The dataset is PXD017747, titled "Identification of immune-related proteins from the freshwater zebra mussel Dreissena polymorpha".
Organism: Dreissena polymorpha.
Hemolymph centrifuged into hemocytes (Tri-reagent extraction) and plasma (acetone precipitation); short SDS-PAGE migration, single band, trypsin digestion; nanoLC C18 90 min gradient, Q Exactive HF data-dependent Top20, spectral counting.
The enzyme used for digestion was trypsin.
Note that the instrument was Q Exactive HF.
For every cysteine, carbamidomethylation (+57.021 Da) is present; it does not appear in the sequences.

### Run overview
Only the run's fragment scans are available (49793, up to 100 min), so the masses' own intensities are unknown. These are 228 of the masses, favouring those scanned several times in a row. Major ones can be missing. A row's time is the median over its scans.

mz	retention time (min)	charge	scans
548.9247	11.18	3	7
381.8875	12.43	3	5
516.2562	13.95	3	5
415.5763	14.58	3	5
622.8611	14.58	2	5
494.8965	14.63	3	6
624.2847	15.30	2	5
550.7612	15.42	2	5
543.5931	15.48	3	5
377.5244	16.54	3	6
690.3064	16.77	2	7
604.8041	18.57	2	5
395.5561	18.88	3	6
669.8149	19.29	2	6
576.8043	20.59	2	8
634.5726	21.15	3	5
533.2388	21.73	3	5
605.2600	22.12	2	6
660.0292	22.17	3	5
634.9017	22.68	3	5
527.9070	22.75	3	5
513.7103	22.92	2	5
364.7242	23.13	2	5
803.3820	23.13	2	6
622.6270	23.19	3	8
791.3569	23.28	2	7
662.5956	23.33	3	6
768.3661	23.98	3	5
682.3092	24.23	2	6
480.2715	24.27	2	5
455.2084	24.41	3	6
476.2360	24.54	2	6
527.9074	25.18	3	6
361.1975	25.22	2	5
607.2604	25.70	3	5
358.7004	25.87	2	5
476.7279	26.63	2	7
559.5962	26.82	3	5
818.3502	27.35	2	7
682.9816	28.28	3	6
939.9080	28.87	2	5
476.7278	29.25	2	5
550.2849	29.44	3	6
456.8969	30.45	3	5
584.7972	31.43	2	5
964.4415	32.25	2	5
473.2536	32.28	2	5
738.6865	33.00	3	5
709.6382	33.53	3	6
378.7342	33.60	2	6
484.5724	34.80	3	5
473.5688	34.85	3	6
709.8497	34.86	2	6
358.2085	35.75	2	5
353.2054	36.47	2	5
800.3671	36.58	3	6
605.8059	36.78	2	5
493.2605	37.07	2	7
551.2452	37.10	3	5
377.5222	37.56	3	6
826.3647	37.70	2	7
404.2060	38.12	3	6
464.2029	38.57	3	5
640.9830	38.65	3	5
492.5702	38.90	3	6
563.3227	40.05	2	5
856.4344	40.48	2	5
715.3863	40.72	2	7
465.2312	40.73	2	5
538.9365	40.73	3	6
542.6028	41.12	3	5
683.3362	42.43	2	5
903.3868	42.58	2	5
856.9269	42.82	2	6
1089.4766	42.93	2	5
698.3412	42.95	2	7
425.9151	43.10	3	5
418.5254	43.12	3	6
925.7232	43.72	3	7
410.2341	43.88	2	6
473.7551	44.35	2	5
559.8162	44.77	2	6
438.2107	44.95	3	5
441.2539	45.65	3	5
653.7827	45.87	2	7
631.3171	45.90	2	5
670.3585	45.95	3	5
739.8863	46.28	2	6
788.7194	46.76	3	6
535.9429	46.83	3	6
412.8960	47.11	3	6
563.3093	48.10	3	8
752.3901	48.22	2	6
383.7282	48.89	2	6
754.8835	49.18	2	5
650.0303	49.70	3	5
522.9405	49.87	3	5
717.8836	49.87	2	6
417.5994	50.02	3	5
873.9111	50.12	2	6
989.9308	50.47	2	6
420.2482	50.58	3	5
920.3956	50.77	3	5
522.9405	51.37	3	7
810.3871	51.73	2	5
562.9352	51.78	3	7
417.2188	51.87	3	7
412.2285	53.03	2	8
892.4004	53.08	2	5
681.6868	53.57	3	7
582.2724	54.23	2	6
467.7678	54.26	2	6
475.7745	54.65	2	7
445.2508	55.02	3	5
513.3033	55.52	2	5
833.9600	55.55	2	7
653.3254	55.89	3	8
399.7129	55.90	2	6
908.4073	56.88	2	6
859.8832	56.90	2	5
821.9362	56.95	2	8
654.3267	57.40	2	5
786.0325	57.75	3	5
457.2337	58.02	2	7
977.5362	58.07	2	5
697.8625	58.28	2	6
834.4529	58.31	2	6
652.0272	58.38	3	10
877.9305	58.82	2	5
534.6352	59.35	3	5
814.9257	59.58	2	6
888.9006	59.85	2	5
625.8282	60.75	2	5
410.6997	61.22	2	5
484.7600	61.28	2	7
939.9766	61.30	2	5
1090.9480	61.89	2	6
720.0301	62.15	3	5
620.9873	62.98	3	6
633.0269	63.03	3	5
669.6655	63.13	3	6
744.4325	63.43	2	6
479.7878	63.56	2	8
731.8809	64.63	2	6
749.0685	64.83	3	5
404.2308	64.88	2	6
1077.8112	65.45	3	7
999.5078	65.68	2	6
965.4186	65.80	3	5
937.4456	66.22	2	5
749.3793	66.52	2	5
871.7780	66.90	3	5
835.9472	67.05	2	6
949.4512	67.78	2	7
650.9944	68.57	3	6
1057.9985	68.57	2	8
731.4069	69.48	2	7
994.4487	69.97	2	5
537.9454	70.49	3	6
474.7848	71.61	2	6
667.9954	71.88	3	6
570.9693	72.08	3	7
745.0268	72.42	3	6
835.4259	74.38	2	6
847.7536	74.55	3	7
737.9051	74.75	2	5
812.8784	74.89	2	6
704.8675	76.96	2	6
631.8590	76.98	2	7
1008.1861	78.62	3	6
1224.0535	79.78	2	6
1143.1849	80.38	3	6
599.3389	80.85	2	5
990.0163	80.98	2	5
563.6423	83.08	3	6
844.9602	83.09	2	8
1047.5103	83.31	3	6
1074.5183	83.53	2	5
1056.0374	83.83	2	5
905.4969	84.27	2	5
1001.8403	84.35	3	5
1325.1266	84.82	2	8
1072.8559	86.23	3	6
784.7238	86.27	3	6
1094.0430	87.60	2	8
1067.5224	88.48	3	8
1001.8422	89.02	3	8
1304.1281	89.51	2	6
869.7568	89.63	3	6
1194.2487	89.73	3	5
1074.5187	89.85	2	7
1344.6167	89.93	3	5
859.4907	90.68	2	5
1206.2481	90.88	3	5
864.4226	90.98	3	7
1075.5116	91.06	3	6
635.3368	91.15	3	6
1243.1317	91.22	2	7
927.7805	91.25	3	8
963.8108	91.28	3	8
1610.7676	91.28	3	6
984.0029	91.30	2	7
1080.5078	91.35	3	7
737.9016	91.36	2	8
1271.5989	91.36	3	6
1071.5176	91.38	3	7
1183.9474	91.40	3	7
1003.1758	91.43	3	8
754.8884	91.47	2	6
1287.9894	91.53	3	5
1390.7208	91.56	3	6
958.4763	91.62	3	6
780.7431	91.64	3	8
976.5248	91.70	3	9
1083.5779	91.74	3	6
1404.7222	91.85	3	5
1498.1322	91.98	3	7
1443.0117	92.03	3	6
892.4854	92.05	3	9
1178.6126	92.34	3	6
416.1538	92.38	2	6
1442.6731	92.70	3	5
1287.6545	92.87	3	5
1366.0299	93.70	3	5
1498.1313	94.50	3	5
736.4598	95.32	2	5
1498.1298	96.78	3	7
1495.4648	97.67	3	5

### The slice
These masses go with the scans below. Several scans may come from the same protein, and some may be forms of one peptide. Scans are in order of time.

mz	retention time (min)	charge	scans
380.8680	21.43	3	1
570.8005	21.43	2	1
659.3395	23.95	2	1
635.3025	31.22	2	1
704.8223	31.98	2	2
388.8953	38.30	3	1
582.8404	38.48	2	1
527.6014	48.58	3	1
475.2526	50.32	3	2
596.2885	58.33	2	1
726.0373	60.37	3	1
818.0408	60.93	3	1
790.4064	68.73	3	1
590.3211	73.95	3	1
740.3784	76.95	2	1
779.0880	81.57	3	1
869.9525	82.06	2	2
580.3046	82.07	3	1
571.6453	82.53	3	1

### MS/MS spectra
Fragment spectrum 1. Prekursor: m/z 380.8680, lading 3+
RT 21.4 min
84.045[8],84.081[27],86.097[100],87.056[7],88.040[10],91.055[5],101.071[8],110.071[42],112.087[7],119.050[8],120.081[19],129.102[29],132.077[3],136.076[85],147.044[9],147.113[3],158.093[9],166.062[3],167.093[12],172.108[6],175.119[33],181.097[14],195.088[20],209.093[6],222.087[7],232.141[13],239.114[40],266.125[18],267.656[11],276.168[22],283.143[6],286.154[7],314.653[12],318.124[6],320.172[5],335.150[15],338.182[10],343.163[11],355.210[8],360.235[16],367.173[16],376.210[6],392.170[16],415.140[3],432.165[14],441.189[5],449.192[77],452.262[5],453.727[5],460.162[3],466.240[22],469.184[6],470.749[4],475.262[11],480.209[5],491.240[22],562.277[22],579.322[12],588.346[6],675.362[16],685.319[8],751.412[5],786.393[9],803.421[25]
Labelled peaks: Imm-L/I = 86.097, y(3) = 449.192, Imm-H = 110.071, int TH = 239.114, y(1) = 175.119, y(6) = 803.421, y(4) = 562.277, b(4) = 466.240, int HQ = 266.125, int THQ = 367.173, y(5) = 675.362, y(2) = 335.150, y(3)-NH3 = 432.165, b(5) = 579.322, b(3) = 338.182, y(1)-NH3 = 158.093, y(6)-NH3 = 786.393, Imm-Q-NH3 = 84.045, Imm-Q = 101.071, Imm-R-NH3 = 112.087, Imm-N = 87.056, y(2)-NH3 = 318.124, b(3)-H2O = 320.172
Best candidate: VTHQLINCR
Certainty: 0.99
From: KY-like immunoglobulin-like domain-containing protein (DPMN_098605, A0A9D4LCH7)
Likely interfering peptide: NKFYLDKGR [z=3] - y(2) = 232.141, y(3) = 360.235, y(4) = 475.262, y(5) = 588.346, y(6) = 751.412

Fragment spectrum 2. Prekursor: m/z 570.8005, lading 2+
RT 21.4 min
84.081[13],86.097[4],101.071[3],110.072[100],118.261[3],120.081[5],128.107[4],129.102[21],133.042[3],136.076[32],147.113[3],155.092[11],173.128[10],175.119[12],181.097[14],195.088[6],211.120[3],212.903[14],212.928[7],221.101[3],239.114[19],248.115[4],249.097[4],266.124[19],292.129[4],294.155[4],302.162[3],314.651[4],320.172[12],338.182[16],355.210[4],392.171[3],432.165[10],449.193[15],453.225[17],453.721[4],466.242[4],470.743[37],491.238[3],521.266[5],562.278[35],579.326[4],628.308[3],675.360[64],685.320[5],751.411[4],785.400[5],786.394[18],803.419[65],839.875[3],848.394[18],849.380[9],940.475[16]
The same neutral mass as scan 1, at another charge and at about the same time. Recurring here: scan 1's b(3), b(4), b(5), y(1), y(3), y(4), y(5) and y(6).
Labelled peaks: Imm-H = 110.072, y(6) = 803.419, y(5) = 675.360, y(7)++ = 470.743, y(4) = 562.278, int HQ = 266.124, int TH = 239.114, y(6)-NH3 = 786.394, y(7) = 940.475, b(3) = 338.182, y(3) = 449.193, y(1) = 175.119, b(3)-H2O = 320.172, y(3)-NH3 = 432.165, a(2) = 173.128, y(8)++ = 521.266, b(4) = 466.242, b(5) = 579.326, Imm-L/I = 86.097, Imm-Q = 101.071, int TH-CO = 211.120, Imm-C(cam) = 133.042
Best candidate: VTHQLINCR
Certainty: 0.99
From: KY-like immunoglobulin-like domain-containing protein (DPMN_098605, A0A9D4LCH7)

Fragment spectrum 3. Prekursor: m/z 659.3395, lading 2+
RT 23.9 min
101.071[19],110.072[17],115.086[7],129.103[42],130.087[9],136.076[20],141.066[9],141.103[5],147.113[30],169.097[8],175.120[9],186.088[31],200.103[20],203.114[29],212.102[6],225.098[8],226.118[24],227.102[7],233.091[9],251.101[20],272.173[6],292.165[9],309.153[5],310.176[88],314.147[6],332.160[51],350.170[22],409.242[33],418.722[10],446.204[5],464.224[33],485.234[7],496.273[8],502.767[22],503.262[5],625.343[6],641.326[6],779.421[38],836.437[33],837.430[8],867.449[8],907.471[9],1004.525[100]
Labelled peaks: y(11) = 1004.525, y(8) = 779.421, y(9) = 836.437, b(6)-H2O = 464.224, b(3) = 186.088, int PAG = 226.118, y(11)++ = 502.767, Imm-Q = 101.071, y(9)++ = 418.722, y(1) = 175.120, y(10) = 907.471, b(4) = 314.147, y(2) = 272.173, int GPG = 212.102, y(6) = 625.343
Best candidate: GGAQPAGPGPANAPR
Certainty: 0.99
From: dynamin GTPase (DPMN_149681, A0A9D4J4X5)

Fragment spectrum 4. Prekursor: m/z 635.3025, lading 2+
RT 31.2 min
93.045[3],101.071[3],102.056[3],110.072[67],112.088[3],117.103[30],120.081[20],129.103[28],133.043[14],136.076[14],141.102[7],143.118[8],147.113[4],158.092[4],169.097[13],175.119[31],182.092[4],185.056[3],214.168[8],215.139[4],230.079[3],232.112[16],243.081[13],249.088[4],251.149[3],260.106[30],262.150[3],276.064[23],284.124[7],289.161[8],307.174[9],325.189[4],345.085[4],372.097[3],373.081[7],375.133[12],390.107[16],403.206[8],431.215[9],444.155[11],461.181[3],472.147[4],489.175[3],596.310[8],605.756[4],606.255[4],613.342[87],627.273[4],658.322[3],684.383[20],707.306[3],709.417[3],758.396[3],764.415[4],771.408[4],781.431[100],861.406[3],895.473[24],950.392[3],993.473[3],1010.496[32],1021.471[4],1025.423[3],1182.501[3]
Labelled peaks: y(8) = 781.431, y(6) = 613.342, y(10) = 1010.496, y(1) = 175.119, b(2) = 260.106, y(9) = 895.473, int CD = 276.064, y(7) = 684.383, a(2) = 232.112, int CDN = 390.107, Imm-C(cam) = 133.043, int PA = 169.097, b(3) = 375.133, y(6)++ = 307.174, y(6)-NH3 = 596.310, y(4) = 403.206, y(3) = 289.161, int PA-CO = 141.102, int PLN = 325.189, y(1)-NH3 = 158.092, b(4)-NH3 = 472.147, b(4) = 489.175, y(10)-NH3 = 993.473, a(4) = 461.181, int DN = 230.079, Imm-R-NH3 = 112.088
Best candidate: VCDNPAPLNGGR
Certainty: 0.99
From: Fibrinogen C-terminal domain-containing protein (DPMN_173086, A0A9D4E0Y3)

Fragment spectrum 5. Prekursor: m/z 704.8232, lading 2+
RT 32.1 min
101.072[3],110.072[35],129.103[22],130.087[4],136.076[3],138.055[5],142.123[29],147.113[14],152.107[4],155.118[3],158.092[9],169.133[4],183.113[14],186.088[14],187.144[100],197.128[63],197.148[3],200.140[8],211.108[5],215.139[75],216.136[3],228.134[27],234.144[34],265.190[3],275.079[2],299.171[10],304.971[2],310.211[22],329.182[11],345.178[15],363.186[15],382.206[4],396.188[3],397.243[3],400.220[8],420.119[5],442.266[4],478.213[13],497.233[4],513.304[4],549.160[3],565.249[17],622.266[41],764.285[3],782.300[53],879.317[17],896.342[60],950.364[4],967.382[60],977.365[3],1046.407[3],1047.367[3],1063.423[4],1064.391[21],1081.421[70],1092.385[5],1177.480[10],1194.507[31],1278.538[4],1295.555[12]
Labelled peaks: a(2) = 187.144, b(2) = 215.139, y(10) = 1081.421, b(2)-H2O = 197.128, y(8) = 896.342, y(9) = 967.382, y(7) = 782.300, y(6) = 622.266, y(2) = 234.144, y(11) = 1194.507, int LN = 228.134, b(3)-H2O = 310.211, y(1)-H2O = 129.103, y(10)-NH3 = 1064.391, y(5) = 565.249, y(8)-NH3 = 879.317, y(3)-H2O = 345.178, y(3) = 363.186, int NA = 186.088, y(1) = 147.113, y(4) = 478.213, y(12) = 1295.555, int TLN = 329.182, int LNA = 299.171, y(11)-NH3 = 1177.480, int NA-CO = 158.092, int TLNA = 400.220, int LN-CO = 200.140, int CGSD = 420.119, y(9)-NH3 = 950.364, y(12)-NH3 = 1278.538, b(5) = 513.304, y(1)-NH3 = 130.087, b(4) = 442.266, y(10)-H2O = 1063.423, y(7)-H2O = 764.285, y(2)-H2O = 216.136, int NC = 275.079
Best candidate: ITLNANCGSDESK
Certainty: 0.99
From: KY-like immunoglobulin-like domain-containing protein (DPMN_098605, A0A9D4LCH7)

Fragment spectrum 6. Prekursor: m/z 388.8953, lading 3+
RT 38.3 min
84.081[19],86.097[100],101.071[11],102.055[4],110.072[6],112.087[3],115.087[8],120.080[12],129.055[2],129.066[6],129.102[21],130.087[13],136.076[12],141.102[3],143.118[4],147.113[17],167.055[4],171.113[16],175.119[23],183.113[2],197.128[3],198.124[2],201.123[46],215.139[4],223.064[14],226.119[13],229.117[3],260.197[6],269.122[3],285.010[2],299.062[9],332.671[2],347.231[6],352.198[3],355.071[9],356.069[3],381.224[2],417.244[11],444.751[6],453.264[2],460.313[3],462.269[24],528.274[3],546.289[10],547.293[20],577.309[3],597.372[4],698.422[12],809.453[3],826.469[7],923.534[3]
Labelled peaks: Imm-L/I = 86.097, int LS = 201.123, y(8)++ = 462.269, y(1)-H2O = 129.102, Imm-K-NH3 = 84.081, y(1) = 147.113, b(2) = 171.113, y(1)-NH3 = 130.087, int PQ = 226.119, y(6) = 698.422, Imm-Q = 101.071, Imm-H = 110.072, y(3) = 347.231, int GA = 129.066, y(2) = 260.197, y(5) = 597.372, a(2) = 143.118, y(4) = 460.313, y(7)-NH3 = 809.453, y(8) = 923.534, int PQTHL = 577.309, int THL = 352.198, y(8)-H2O++ = 453.264, int LS-H2O = 183.113, int PQ-CO = 198.124
Best candidate: LGAPQTHLSLK
Certainty: 0.99
From: EF-hand domain-containing protein (DPMN_123039, A0A9D4GTP7)

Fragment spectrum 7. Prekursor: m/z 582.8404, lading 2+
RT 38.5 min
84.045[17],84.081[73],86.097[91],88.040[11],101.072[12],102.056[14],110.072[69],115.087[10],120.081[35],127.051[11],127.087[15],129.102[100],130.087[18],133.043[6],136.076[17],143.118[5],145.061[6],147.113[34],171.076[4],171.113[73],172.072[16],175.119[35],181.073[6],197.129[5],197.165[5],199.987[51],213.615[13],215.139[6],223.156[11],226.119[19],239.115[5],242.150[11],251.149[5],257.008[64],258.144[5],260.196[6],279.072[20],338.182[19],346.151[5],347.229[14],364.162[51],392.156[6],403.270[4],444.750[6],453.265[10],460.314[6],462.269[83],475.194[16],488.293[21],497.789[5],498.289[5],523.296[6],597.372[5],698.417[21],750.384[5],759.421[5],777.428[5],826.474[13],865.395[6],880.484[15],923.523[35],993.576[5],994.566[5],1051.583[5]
Same neutral mass as scan 6, at another charge and at about the same time. Recurring here: that scan's y(1), y(2), y(3), y(4), y(5), y(6), y(8) and y(8)++.
Labelled peaks: y(1)-H2O = 129.102, Imm-L/I = 86.097, y(8)++ = 462.269, Imm-K-NH3 = 84.081, b(2) = 171.113, Imm-H = 110.072, y(8) = 923.523, y(1) = 147.113, y(6) = 698.417, int GAP = 226.119, int HLS = 338.182, y(1)-NH3 = 130.087, Imm-Q-NH3 = 84.045, y(3) = 347.229, y(7) = 826.474, Imm-Q = 101.072, b(3) = 242.150, y(8)-H2O++ = 453.265, y(4) = 460.314, y(2) = 260.196, y(10) = 1051.583, y(9) = 994.566, y(5) = 597.372, y(9)++ iso1 = 498.289, a(2) = 143.118, y(9)++ = 497.789
Best candidate: LGAPQTHLSLK
Certainty: 0.99
From: EF-hand domain-containing protein (DPMN_123039, A0A9D4GTP7)

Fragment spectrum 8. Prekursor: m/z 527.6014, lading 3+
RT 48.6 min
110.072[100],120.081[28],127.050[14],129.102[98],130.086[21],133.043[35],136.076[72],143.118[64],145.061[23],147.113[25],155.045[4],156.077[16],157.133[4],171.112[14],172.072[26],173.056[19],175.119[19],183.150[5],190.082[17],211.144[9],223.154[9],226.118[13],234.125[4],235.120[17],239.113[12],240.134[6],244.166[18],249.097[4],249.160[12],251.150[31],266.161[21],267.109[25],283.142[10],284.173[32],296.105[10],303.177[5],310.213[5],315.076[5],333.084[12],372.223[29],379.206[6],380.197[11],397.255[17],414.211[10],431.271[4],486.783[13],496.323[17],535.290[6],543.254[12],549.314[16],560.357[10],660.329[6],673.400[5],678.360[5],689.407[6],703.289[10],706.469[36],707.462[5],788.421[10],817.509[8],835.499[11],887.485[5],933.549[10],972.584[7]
Labelled peaks: Imm-H = 110.072, y(1)-H2O = 129.102, Imm-Y = 136.076, y(6) = 706.469, Imm-C(cam) = 133.043, y(2) = 284.173, y(1) = 147.113, a(2) = 145.061, y(1)-NH3 = 130.086, y(2)-H2O = 266.161, b(2) = 173.056, y(3) = 397.255, y(4) = 496.323, y(8)++ = 486.783, b(3) = 333.084, int YLHE = 543.254, y(7) = 835.499, int YLH = 414.211, int PLVLH = 560.357, int PLV = 310.213, b(3)-H2O = 315.076, b(2)-H2O = 155.045
Best candidate: DGCYLHEPLVLHK
Certainty: 0.99
From: KY-like immunoglobulin-like domain-containing protein (DPMN_098605, A0A9D4LCH7)

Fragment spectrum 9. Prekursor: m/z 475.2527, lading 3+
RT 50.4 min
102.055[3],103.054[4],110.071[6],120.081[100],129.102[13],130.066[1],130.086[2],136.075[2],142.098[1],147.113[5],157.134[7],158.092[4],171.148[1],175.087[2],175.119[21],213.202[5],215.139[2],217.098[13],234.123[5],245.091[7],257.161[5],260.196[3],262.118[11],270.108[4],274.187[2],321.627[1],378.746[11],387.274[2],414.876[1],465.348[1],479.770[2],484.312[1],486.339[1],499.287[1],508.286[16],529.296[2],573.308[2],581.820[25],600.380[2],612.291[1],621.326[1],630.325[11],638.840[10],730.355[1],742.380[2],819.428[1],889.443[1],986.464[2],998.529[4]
Labelled peaks: Imm-F = 120.081, y(10)++ = 581.820, y(1) = 175.119, y(9)++ = 508.286, y(11)-NH3++ = 630.325, y(6)++ = 378.746, b(2) = 262.118, y(11)++ = 638.840, b(2)-NH3 = 245.091, a(2) = 234.123, y(2)-NH3 = 257.161, y(9)-NH3 = 998.529, y(1)-NH3 = 158.092, y(8)++ = 479.770, y(10)-NH3++ = 573.308, y(5) = 600.380, y(3) = 387.274, y(2) = 274.187, y(4) = 486.339
Best candidate: FNFGSDRNVIVR
Certainty: 0.99
From: Galectin (DPMN_130760, A0A9D4H5P5)

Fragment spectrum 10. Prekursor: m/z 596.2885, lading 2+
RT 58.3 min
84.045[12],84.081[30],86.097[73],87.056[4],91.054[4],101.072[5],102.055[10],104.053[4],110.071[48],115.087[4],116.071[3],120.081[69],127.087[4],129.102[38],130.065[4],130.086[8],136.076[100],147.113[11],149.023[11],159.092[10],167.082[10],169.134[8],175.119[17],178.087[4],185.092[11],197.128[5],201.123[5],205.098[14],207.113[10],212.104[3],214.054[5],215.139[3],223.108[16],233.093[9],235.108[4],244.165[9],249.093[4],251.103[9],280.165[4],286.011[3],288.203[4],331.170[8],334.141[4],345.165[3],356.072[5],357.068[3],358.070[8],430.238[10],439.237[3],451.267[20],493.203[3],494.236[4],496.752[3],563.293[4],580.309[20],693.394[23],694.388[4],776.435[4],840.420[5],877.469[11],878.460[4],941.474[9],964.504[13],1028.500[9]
Labelled peaks: Imm-Y = 136.076, Imm-L/I = 86.097, y(5) = 693.394, y(3) = 451.267, y(4) = 580.309, a(2) = 223.108, y(8)-CH4SO = 964.504, Imm-E-H2O = 84.045, Imm-E = 102.055, y(7) = 941.474, b(2)-H2O = 233.093, y(8) = 1028.500, b(2) = 251.103, y(6)-CH4SO = 776.435, Imm-M = 104.053, b(3)-H2O = 334.141, y(2) = 288.203
Best candidate: YSTM(ox)LEYRL
Certainty: 0.99
From: KY-like immunoglobulin-like domain-containing protein (DPMN_098605, A0A9D4LCH7)

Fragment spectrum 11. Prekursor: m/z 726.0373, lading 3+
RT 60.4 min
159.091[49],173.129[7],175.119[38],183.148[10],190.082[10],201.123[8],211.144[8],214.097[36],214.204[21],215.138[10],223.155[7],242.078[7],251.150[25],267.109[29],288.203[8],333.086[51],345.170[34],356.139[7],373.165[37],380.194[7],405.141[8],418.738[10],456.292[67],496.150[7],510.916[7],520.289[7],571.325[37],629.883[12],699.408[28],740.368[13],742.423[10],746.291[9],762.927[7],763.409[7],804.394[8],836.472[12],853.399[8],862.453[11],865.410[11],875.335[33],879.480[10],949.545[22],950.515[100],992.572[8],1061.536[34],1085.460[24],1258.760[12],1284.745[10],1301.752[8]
Labelled peaks: nothing assigned
Best candidate: unknown

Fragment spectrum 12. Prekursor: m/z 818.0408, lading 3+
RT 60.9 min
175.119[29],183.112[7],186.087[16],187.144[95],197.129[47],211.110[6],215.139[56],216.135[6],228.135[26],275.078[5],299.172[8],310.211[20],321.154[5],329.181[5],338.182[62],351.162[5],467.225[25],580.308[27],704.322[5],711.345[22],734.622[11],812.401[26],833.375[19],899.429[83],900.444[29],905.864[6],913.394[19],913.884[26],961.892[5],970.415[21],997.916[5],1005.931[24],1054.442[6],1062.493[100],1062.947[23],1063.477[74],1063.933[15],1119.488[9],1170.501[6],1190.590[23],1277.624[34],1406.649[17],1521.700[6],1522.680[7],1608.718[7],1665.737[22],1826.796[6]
Relative to scan 5, the neutral mass is about 1043.47 Da heavier. Recurring here: scan 5's b(2). Moved by the same mass: scan 5's y(1) to 1190.590 (y(9) here), y(2) to 1277.624 (y(10) here), y(3) to 1406.649 (y(11) here), y(4) to 1521.700 (y(12) here), y(5) to 1608.718 (y(13) here).
Labelled peaks: y(8) = 1062.493, a(2) = 187.144, y(7) = 899.429, y(2) = 338.182, b(2) = 215.139, b(2)-H2O = 197.129, y(10) = 1277.624, y(1) = 175.119, y(4) = 580.308, y(6) = 812.401, int LN = 228.135, y(3) = 467.225, y(17)++ = 1005.931, y(9) = 1190.590, y(18)++ = 1062.947, y(14) = 1665.737, y(5) = 711.345, y(16)++ = 970.415, b(3)-H2O = 310.211, y(15)++ = 913.394, y(14)++ = 833.375, y(11) = 1406.649, int NA = 186.087, y(19)++ = 1119.488, int LNA = 299.172, y(13) = 1608.718, y(12) = 1521.700, y(18)-NH3++ = 1054.442, int SK = 216.135, y(16)-NH3++ = 961.892, int TLN = 329.181, int NC = 275.078, y(2)-NH3 = 321.154
Best candidate: ITLNANCGSDESKYSTMLEYR
Certainty: 0.99
From: KY-like immunoglobulin-like domain-containing protein (DPMN_098605, A0A9D4LCH7)

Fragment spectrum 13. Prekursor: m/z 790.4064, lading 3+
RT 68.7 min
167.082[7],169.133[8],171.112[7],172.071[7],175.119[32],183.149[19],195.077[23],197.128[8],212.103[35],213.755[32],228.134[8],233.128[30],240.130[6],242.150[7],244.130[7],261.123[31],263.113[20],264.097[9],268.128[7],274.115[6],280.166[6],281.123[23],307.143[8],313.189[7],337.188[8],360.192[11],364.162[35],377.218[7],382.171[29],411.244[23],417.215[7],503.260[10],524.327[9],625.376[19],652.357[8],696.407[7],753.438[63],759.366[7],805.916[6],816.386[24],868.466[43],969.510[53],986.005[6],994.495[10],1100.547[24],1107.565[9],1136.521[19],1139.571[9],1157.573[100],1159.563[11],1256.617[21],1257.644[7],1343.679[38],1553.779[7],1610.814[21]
Labelled peaks: y(11) = 1157.573, y(7) = 753.438, y(9) = 969.510, y(8) = 868.466, y(13) = 1343.679, b(2) = 212.103, y(1) = 175.119, int PY = 261.123, int PY-CO = 233.128, b(4)-H2O = 382.171, b(8) = 816.386, y(10) = 1100.547, b(3)-H2O = 281.123, y(3) = 411.244, b(2)-NH3 = 195.077, y(12) = 1256.617, y(16) = 1610.814, y(5) = 625.376, int PYV = 360.192, y(4) = 524.327, y(11)-H2O = 1139.571, y(6) = 696.407, y(7)++ = 377.218, y(5)++ = 313.189, y(15) = 1553.779, b(7) = 759.366, int SVG = 244.130, int PYVG = 417.215, y(16)++ = 805.916
Best candidate: NPSTPYVGPISVGMTDGATIHVR
Certainty: 0.99
From: Galectin (DPMN_130760, A0A9D4H5P5)

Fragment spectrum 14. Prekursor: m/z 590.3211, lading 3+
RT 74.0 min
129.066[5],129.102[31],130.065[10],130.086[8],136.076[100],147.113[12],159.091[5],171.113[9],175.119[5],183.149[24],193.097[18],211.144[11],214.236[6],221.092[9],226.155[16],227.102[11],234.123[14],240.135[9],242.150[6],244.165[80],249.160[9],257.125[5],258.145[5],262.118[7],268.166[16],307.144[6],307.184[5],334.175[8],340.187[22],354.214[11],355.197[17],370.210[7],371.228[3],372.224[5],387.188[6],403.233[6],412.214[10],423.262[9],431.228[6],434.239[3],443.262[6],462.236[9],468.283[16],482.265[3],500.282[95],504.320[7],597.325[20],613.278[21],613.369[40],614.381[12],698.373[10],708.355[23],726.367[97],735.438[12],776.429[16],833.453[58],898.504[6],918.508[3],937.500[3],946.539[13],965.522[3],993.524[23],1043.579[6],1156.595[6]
Labelled peaks: Imm-Y = 136.076, b(6) = 726.367, y(5) = 500.282, y(2) = 244.165, y(8) = 833.453, y(6) = 613.369, y(1)-H2O = 129.102, int LP-CO = 183.149, b(6)-H2O = 708.355, b(9) = 993.524, int PEL = 340.187, b(5) = 613.278, int GY-CO = 193.097, y(3)-NH3 = 355.197, y(7) = 776.429, int KPEL = 468.283, int PLG = 268.166, y(2)-H2O = 226.155, y(9) = 946.539, y(1) = 147.113, int PE = 227.102, int LP = 211.144, y(3)-H2O = 354.214, b(7)++ = 412.214, a(6) = 698.373, int GY = 221.092, int EK-H2O = 240.135, int LG = 171.113, int LGY = 334.175, y(1)-NH3 = 130.086, int LGAQ = 370.210, y(10) = 1043.579, b(3) = 387.188, int PLGY = 431.228, int LGA = 242.150, b(10) = 1156.595, y(4) = 443.262, b(5)++ = 307.144, int GAQ = 257.125, int EK = 258.145, y(3) = 372.224, int GA = 129.066, y(6)++ = 307.184
Best candidate: (ac)-SEKPELPLGYLGAQPK
Certainty: 0.98
From: KY-like immunoglobulin-like domain-containing protein (DPMN_098605, A0A9D4LCH7)

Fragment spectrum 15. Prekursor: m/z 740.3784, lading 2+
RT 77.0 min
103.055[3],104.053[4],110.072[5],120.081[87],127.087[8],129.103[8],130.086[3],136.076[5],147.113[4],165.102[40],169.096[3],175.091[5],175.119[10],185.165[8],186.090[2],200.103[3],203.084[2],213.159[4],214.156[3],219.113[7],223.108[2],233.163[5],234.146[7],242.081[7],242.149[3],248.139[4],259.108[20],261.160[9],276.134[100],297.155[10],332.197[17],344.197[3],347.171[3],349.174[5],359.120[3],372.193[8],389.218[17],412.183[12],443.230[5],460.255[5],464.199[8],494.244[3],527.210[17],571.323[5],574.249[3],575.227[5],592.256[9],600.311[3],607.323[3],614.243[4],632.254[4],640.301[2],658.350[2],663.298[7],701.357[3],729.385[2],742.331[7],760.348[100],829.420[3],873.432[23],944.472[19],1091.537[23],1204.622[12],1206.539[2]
Labelled peaks: b(2) = 276.134, y(7) = 760.348, Imm-F = 120.081, y(8) = 873.432, y(10) = 1091.537, b(2)-NH3 = 259.108, y(9) = 944.472, int PAQDD = 527.210, b(3) = 389.218, int IFA = 332.197, y(11) = 1204.622, int PAQD = 412.183, int PAQ = 297.155, y(5) = 592.256, int IF = 261.160, b(3)-NH3 = 372.193, y(1)-H2O = 129.103, y(4) = 464.199, y(7)-H2O = 742.331, y(6) = 663.298, y(2) = 234.146, int FA = 219.113, y(3) = 349.174, int QIFA = 460.255, y(5)-NH3 = 575.227, int IF-CO = 233.163, a(2) = 248.139, y(1) = 147.113, int PAQDDS = 614.243, int QI-CO = 214.156, int AQ = 200.103, b(5) = 607.323, y(5)-H2O = 574.249, y(1)-NH3 = 130.086, int QDD = 359.120, int QI = 242.149, int PA = 169.096
Best candidate: FQIFALPAQDDSK
Certainty: 0.99
From: KY-like immunoglobulin-like domain-containing protein (DPMN_098605, A0A9D4LCH7)

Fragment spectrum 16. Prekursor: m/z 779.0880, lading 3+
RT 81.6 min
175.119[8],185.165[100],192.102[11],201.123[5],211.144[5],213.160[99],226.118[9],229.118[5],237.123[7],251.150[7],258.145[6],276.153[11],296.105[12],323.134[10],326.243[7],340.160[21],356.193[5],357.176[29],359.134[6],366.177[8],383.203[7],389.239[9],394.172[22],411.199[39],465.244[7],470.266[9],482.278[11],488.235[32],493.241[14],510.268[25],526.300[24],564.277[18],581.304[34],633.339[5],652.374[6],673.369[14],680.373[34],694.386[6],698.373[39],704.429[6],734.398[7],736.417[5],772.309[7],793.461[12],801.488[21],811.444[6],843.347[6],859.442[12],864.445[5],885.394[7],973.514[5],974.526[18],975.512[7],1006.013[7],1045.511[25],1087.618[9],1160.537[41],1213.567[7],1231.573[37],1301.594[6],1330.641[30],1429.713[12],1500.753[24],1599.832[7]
Labelled peaks: a(2) = 185.165, b(2) = 213.160, y(9) = 1160.537, int PGANA = 411.199, y(10) = 1231.573, y(11) = 1330.641, int PGANAV = 510.268, y(8) = 1045.511, y(13) = 1500.753, y(4) = 526.300, int PGAN = 340.160, y(5) = 673.369, y(12) = 1429.713, y(6) = 859.442, y(2) = 276.153, int PGA = 226.118, y(3) = 389.239, b(3) = 326.243, y(14) = 1599.832, y(10)-H2O = 1213.567, int HL = 251.150, y(2)-H2O = 258.145, int IP = 211.144, int ANAV = 356.193
Best candidate: VIIPGANAVAVVADGEWFHLEK
Certainty: 0.99
From: KY-like immunoglobulin-like domain-containing protein (DPMN_098605, A0A9D4LCH7)

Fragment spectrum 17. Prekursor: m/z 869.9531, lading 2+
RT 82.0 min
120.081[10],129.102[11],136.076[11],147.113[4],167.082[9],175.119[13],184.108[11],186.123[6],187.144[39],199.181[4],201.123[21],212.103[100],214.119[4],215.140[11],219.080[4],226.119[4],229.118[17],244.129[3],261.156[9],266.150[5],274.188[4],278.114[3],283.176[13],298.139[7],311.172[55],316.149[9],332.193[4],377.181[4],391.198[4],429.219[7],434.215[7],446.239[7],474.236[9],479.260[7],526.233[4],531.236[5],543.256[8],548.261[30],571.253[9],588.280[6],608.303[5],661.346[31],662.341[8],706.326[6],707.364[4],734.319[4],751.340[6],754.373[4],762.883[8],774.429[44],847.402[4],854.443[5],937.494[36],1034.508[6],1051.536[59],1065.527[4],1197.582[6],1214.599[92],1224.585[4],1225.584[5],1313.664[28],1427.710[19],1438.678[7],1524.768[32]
Labelled peaks: int PN = 212.103, y(9) = 1214.599, y(8) = 1051.536, int PNV = 311.172, y(6) = 774.429, a(2) = 187.144, y(7) = 937.494, y(12) = 1524.768, y(5) = 661.346, y(4) = 548.261, y(10) = 1313.664, y(11) = 1427.710, y(1) = 175.119, b(2) = 215.140, int PN-CO = 184.108, Imm-Y = 136.076, int PNVY = 474.236, y(12)++ = 762.883, y(3) = 434.215, int NV-CO = 186.123, int PNVYNY = 751.340, int PNVYN = 588.280, y(9)-NH3 = 1197.582, y(8)-NH3 = 1034.508, y(4)-NH3 = 531.236, int NVY = 377.181, y(12)-NH3++ = 754.373, int NYL = 391.198, y(2) = 274.188, int NV = 214.119, int YN = 278.114
Best candidate: TLPNVYNYLINCVR
Certainty: 0.99
From: KY-like immunoglobulin-like domain-containing protein (DPMN_098605, A0A9D4LCH7)
Likely interfering peptide: VESMLTLNSANHDVLQFVEFANK [z=3] - y(1) = 147.113, b(2) = 229.118, y(2) = 261.156, b(3) = 316.149, y(3) = 332.193, y(4) = 479.260, y(5) = 608.303, y(7) = 854.443

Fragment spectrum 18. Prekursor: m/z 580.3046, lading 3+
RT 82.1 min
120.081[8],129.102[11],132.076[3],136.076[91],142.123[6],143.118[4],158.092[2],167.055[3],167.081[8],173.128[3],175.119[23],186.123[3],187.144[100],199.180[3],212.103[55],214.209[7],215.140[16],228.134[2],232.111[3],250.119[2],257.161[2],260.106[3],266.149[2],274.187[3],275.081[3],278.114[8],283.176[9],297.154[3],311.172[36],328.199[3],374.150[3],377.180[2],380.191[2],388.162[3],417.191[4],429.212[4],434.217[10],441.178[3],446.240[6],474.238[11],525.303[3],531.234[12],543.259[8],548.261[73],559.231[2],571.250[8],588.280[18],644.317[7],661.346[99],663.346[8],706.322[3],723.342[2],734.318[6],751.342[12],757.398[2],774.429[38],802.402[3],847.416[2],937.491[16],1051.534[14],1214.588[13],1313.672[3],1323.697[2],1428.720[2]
Same neutral mass as scan 17, at another charge and at about the same time. Recurring here: that scan's y(3), y(4), y(5), y(6), y(7), y(8), y(9) and y(10).
Labelled peaks: a(2) = 187.144, y(5) = 661.346, Imm-Y = 136.076, y(4) = 548.261, int PN = 212.103, y(6) = 774.429, int PNV = 311.172, y(1) = 175.119, int PNVYN = 588.280, y(7) = 937.491, b(2) = 215.140, y(8) = 1051.534, y(9) = 1214.588, int PNVYNY = 751.342, y(4)-NH3 = 531.234, int PNVY = 474.238, y(3) = 434.217, int YN = 278.114, y(5)-NH3 = 644.317, y(3)-NH3 = 417.191, y(2) = 274.187, y(10) = 1313.672, int YNY = 441.178, int NC = 275.081, int INC = 388.162, int CV = 260.106, b(7) = 802.402, int CV-CO = 232.111, int NCV = 374.150, b(5) = 525.303, y(1)-NH3 = 158.092, int YN-CO = 250.119, int NVY = 377.180, y(6)-NH3 = 757.398, int IN = 228.134, y(2)-NH3 = 257.161
Best candidate: TLPNVYNYLINCVR
Certainty: 0.99
From: KY-like immunoglobulin-like domain-containing protein (DPMN_098605, A0A9D4LCH7)

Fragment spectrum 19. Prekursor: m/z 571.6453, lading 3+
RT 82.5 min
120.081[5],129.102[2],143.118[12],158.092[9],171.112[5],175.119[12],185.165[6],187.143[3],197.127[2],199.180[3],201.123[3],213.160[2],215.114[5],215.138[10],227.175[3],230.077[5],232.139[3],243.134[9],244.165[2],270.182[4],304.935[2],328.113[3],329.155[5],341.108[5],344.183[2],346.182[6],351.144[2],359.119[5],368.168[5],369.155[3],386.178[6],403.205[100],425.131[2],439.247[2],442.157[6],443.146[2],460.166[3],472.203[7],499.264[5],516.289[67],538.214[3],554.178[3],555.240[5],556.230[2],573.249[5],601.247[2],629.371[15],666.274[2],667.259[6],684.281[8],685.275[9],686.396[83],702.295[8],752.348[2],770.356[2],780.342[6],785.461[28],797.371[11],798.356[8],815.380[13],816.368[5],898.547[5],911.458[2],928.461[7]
Labelled peaks: y(4) = 403.205, y(7) = 686.396, y(5) = 516.289, y(8) = 785.461, y(6) = 629.371, b(7) = 815.380, int GI-CO = 143.118, y(1) = 175.119, b(7)-H2O = 797.371, a(2) = 215.138, y(1)-NH3 = 158.092, b(2) = 243.134, b(6)-H2O = 684.281, b(6) = 702.295, b(7)-NH3 = 798.356, b(8) = 928.461, b(4) = 472.203, y(3) = 346.182, y(4)-NH3 = 386.178, int LV-CO = 185.165, int GI = 171.112, y(9) = 898.547, int END = 359.119, y(5)-NH3 = 499.264, y(3)-NH3 = 329.155, int ND = 230.077, a(5) = 573.249, int END-H2O = 341.108, y(2)-NH3 = 215.114, int LVG = 270.182, int LL = 227.175, int LL-CO = 199.180, y(2) = 232.139, int NDET = 460.166, b(5) = 601.247, int ETL = 344.183, int LV = 213.160
Best candidate: LENDETLLVGILGNGR
Certainty: 0.75

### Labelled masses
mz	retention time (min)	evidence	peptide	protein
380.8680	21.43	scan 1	VTHQLINCR	KY-like immunoglobulin-like domain-containing protein (A0A9D4LCH7)
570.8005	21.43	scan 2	VTHQLINCR	KY-like immunoglobulin-like domain-containing protein (A0A9D4LCH7)
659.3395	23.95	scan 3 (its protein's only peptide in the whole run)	GGAQPAGPGPANAPR	dynamin GTPase (A0A9D4J4X5) (rests on one peptide)
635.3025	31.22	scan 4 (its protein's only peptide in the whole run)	VCDNPAPLNGGR	Fibrinogen C-terminal domain-containing protein (A0A9D4E0Y3) (rests on one peptide)
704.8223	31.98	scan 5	ITLNANCGSDESK	KY-like immunoglobulin-like domain-containing protein (A0A9D4LCH7)
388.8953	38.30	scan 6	LGAPQTHLSLK	EF-hand domain-containing protein (A0A9D4GTP7)
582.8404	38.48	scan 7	LGAPQTHLSLK	EF-hand domain-containing protein (A0A9D4GTP7)
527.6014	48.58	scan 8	DGCYLHEPLVLHK	KY-like immunoglobulin-like domain-containing protein (A0A9D4LCH7)
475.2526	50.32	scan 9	FNFGSDRNVIVR	Galectin (A0A9D4H5P5)
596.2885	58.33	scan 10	YSTM(ox)LEYRL	KY-like immunoglobulin-like domain-containing protein (A0A9D4LCH7)
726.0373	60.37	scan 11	unlabelled	-
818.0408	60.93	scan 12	ITLNANCGSDESKYSTMLEYR	KY-like immunoglobulin-like domain-containing protein (A0A9D4LCH7)
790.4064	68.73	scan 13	NPSTPYVGPISVGMTDGATIHVR	Galectin (A0A9D4H5P5)
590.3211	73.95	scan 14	(ac)-SEKPELPLGYLGAQPK	KY-like immunoglobulin-like domain-containing protein (A0A9D4LCH7)
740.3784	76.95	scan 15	FQIFALPAQDDSK	KY-like immunoglobulin-like domain-containing protein (A0A9D4LCH7)
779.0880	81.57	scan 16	VIIPGANAVAVVADGEWFHLEK	KY-like immunoglobulin-like domain-containing protein (A0A9D4LCH7)
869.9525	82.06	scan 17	TLPNVYNYLINCVR	KY-like immunoglobulin-like domain-containing protein (A0A9D4LCH7)
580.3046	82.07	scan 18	TLPNVYNYLINCVR	KY-like immunoglobulin-like domain-containing protein (A0A9D4LCH7)
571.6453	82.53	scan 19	LENDETLLVGILGNGR (uncertain)	-

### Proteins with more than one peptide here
- Scans 1, 2, 5, 8, 10, 12, 14, 15, 16, 17 and 18: 9 peptides of KY-like immunoglobulin-like domain-containing protein (DPMN_098605, A0A9D4LCH7). These scans cover residues 2-17, 52-60, 92-118, 135-147, 158-179 and 200-221 of its 221 residues.
- Scans 9 and 13: 2 peptides of Galectin (DPMN_130760, A0A9D4H5P5). These scans cover residues 7-29 and 220-231 of its 307 residues.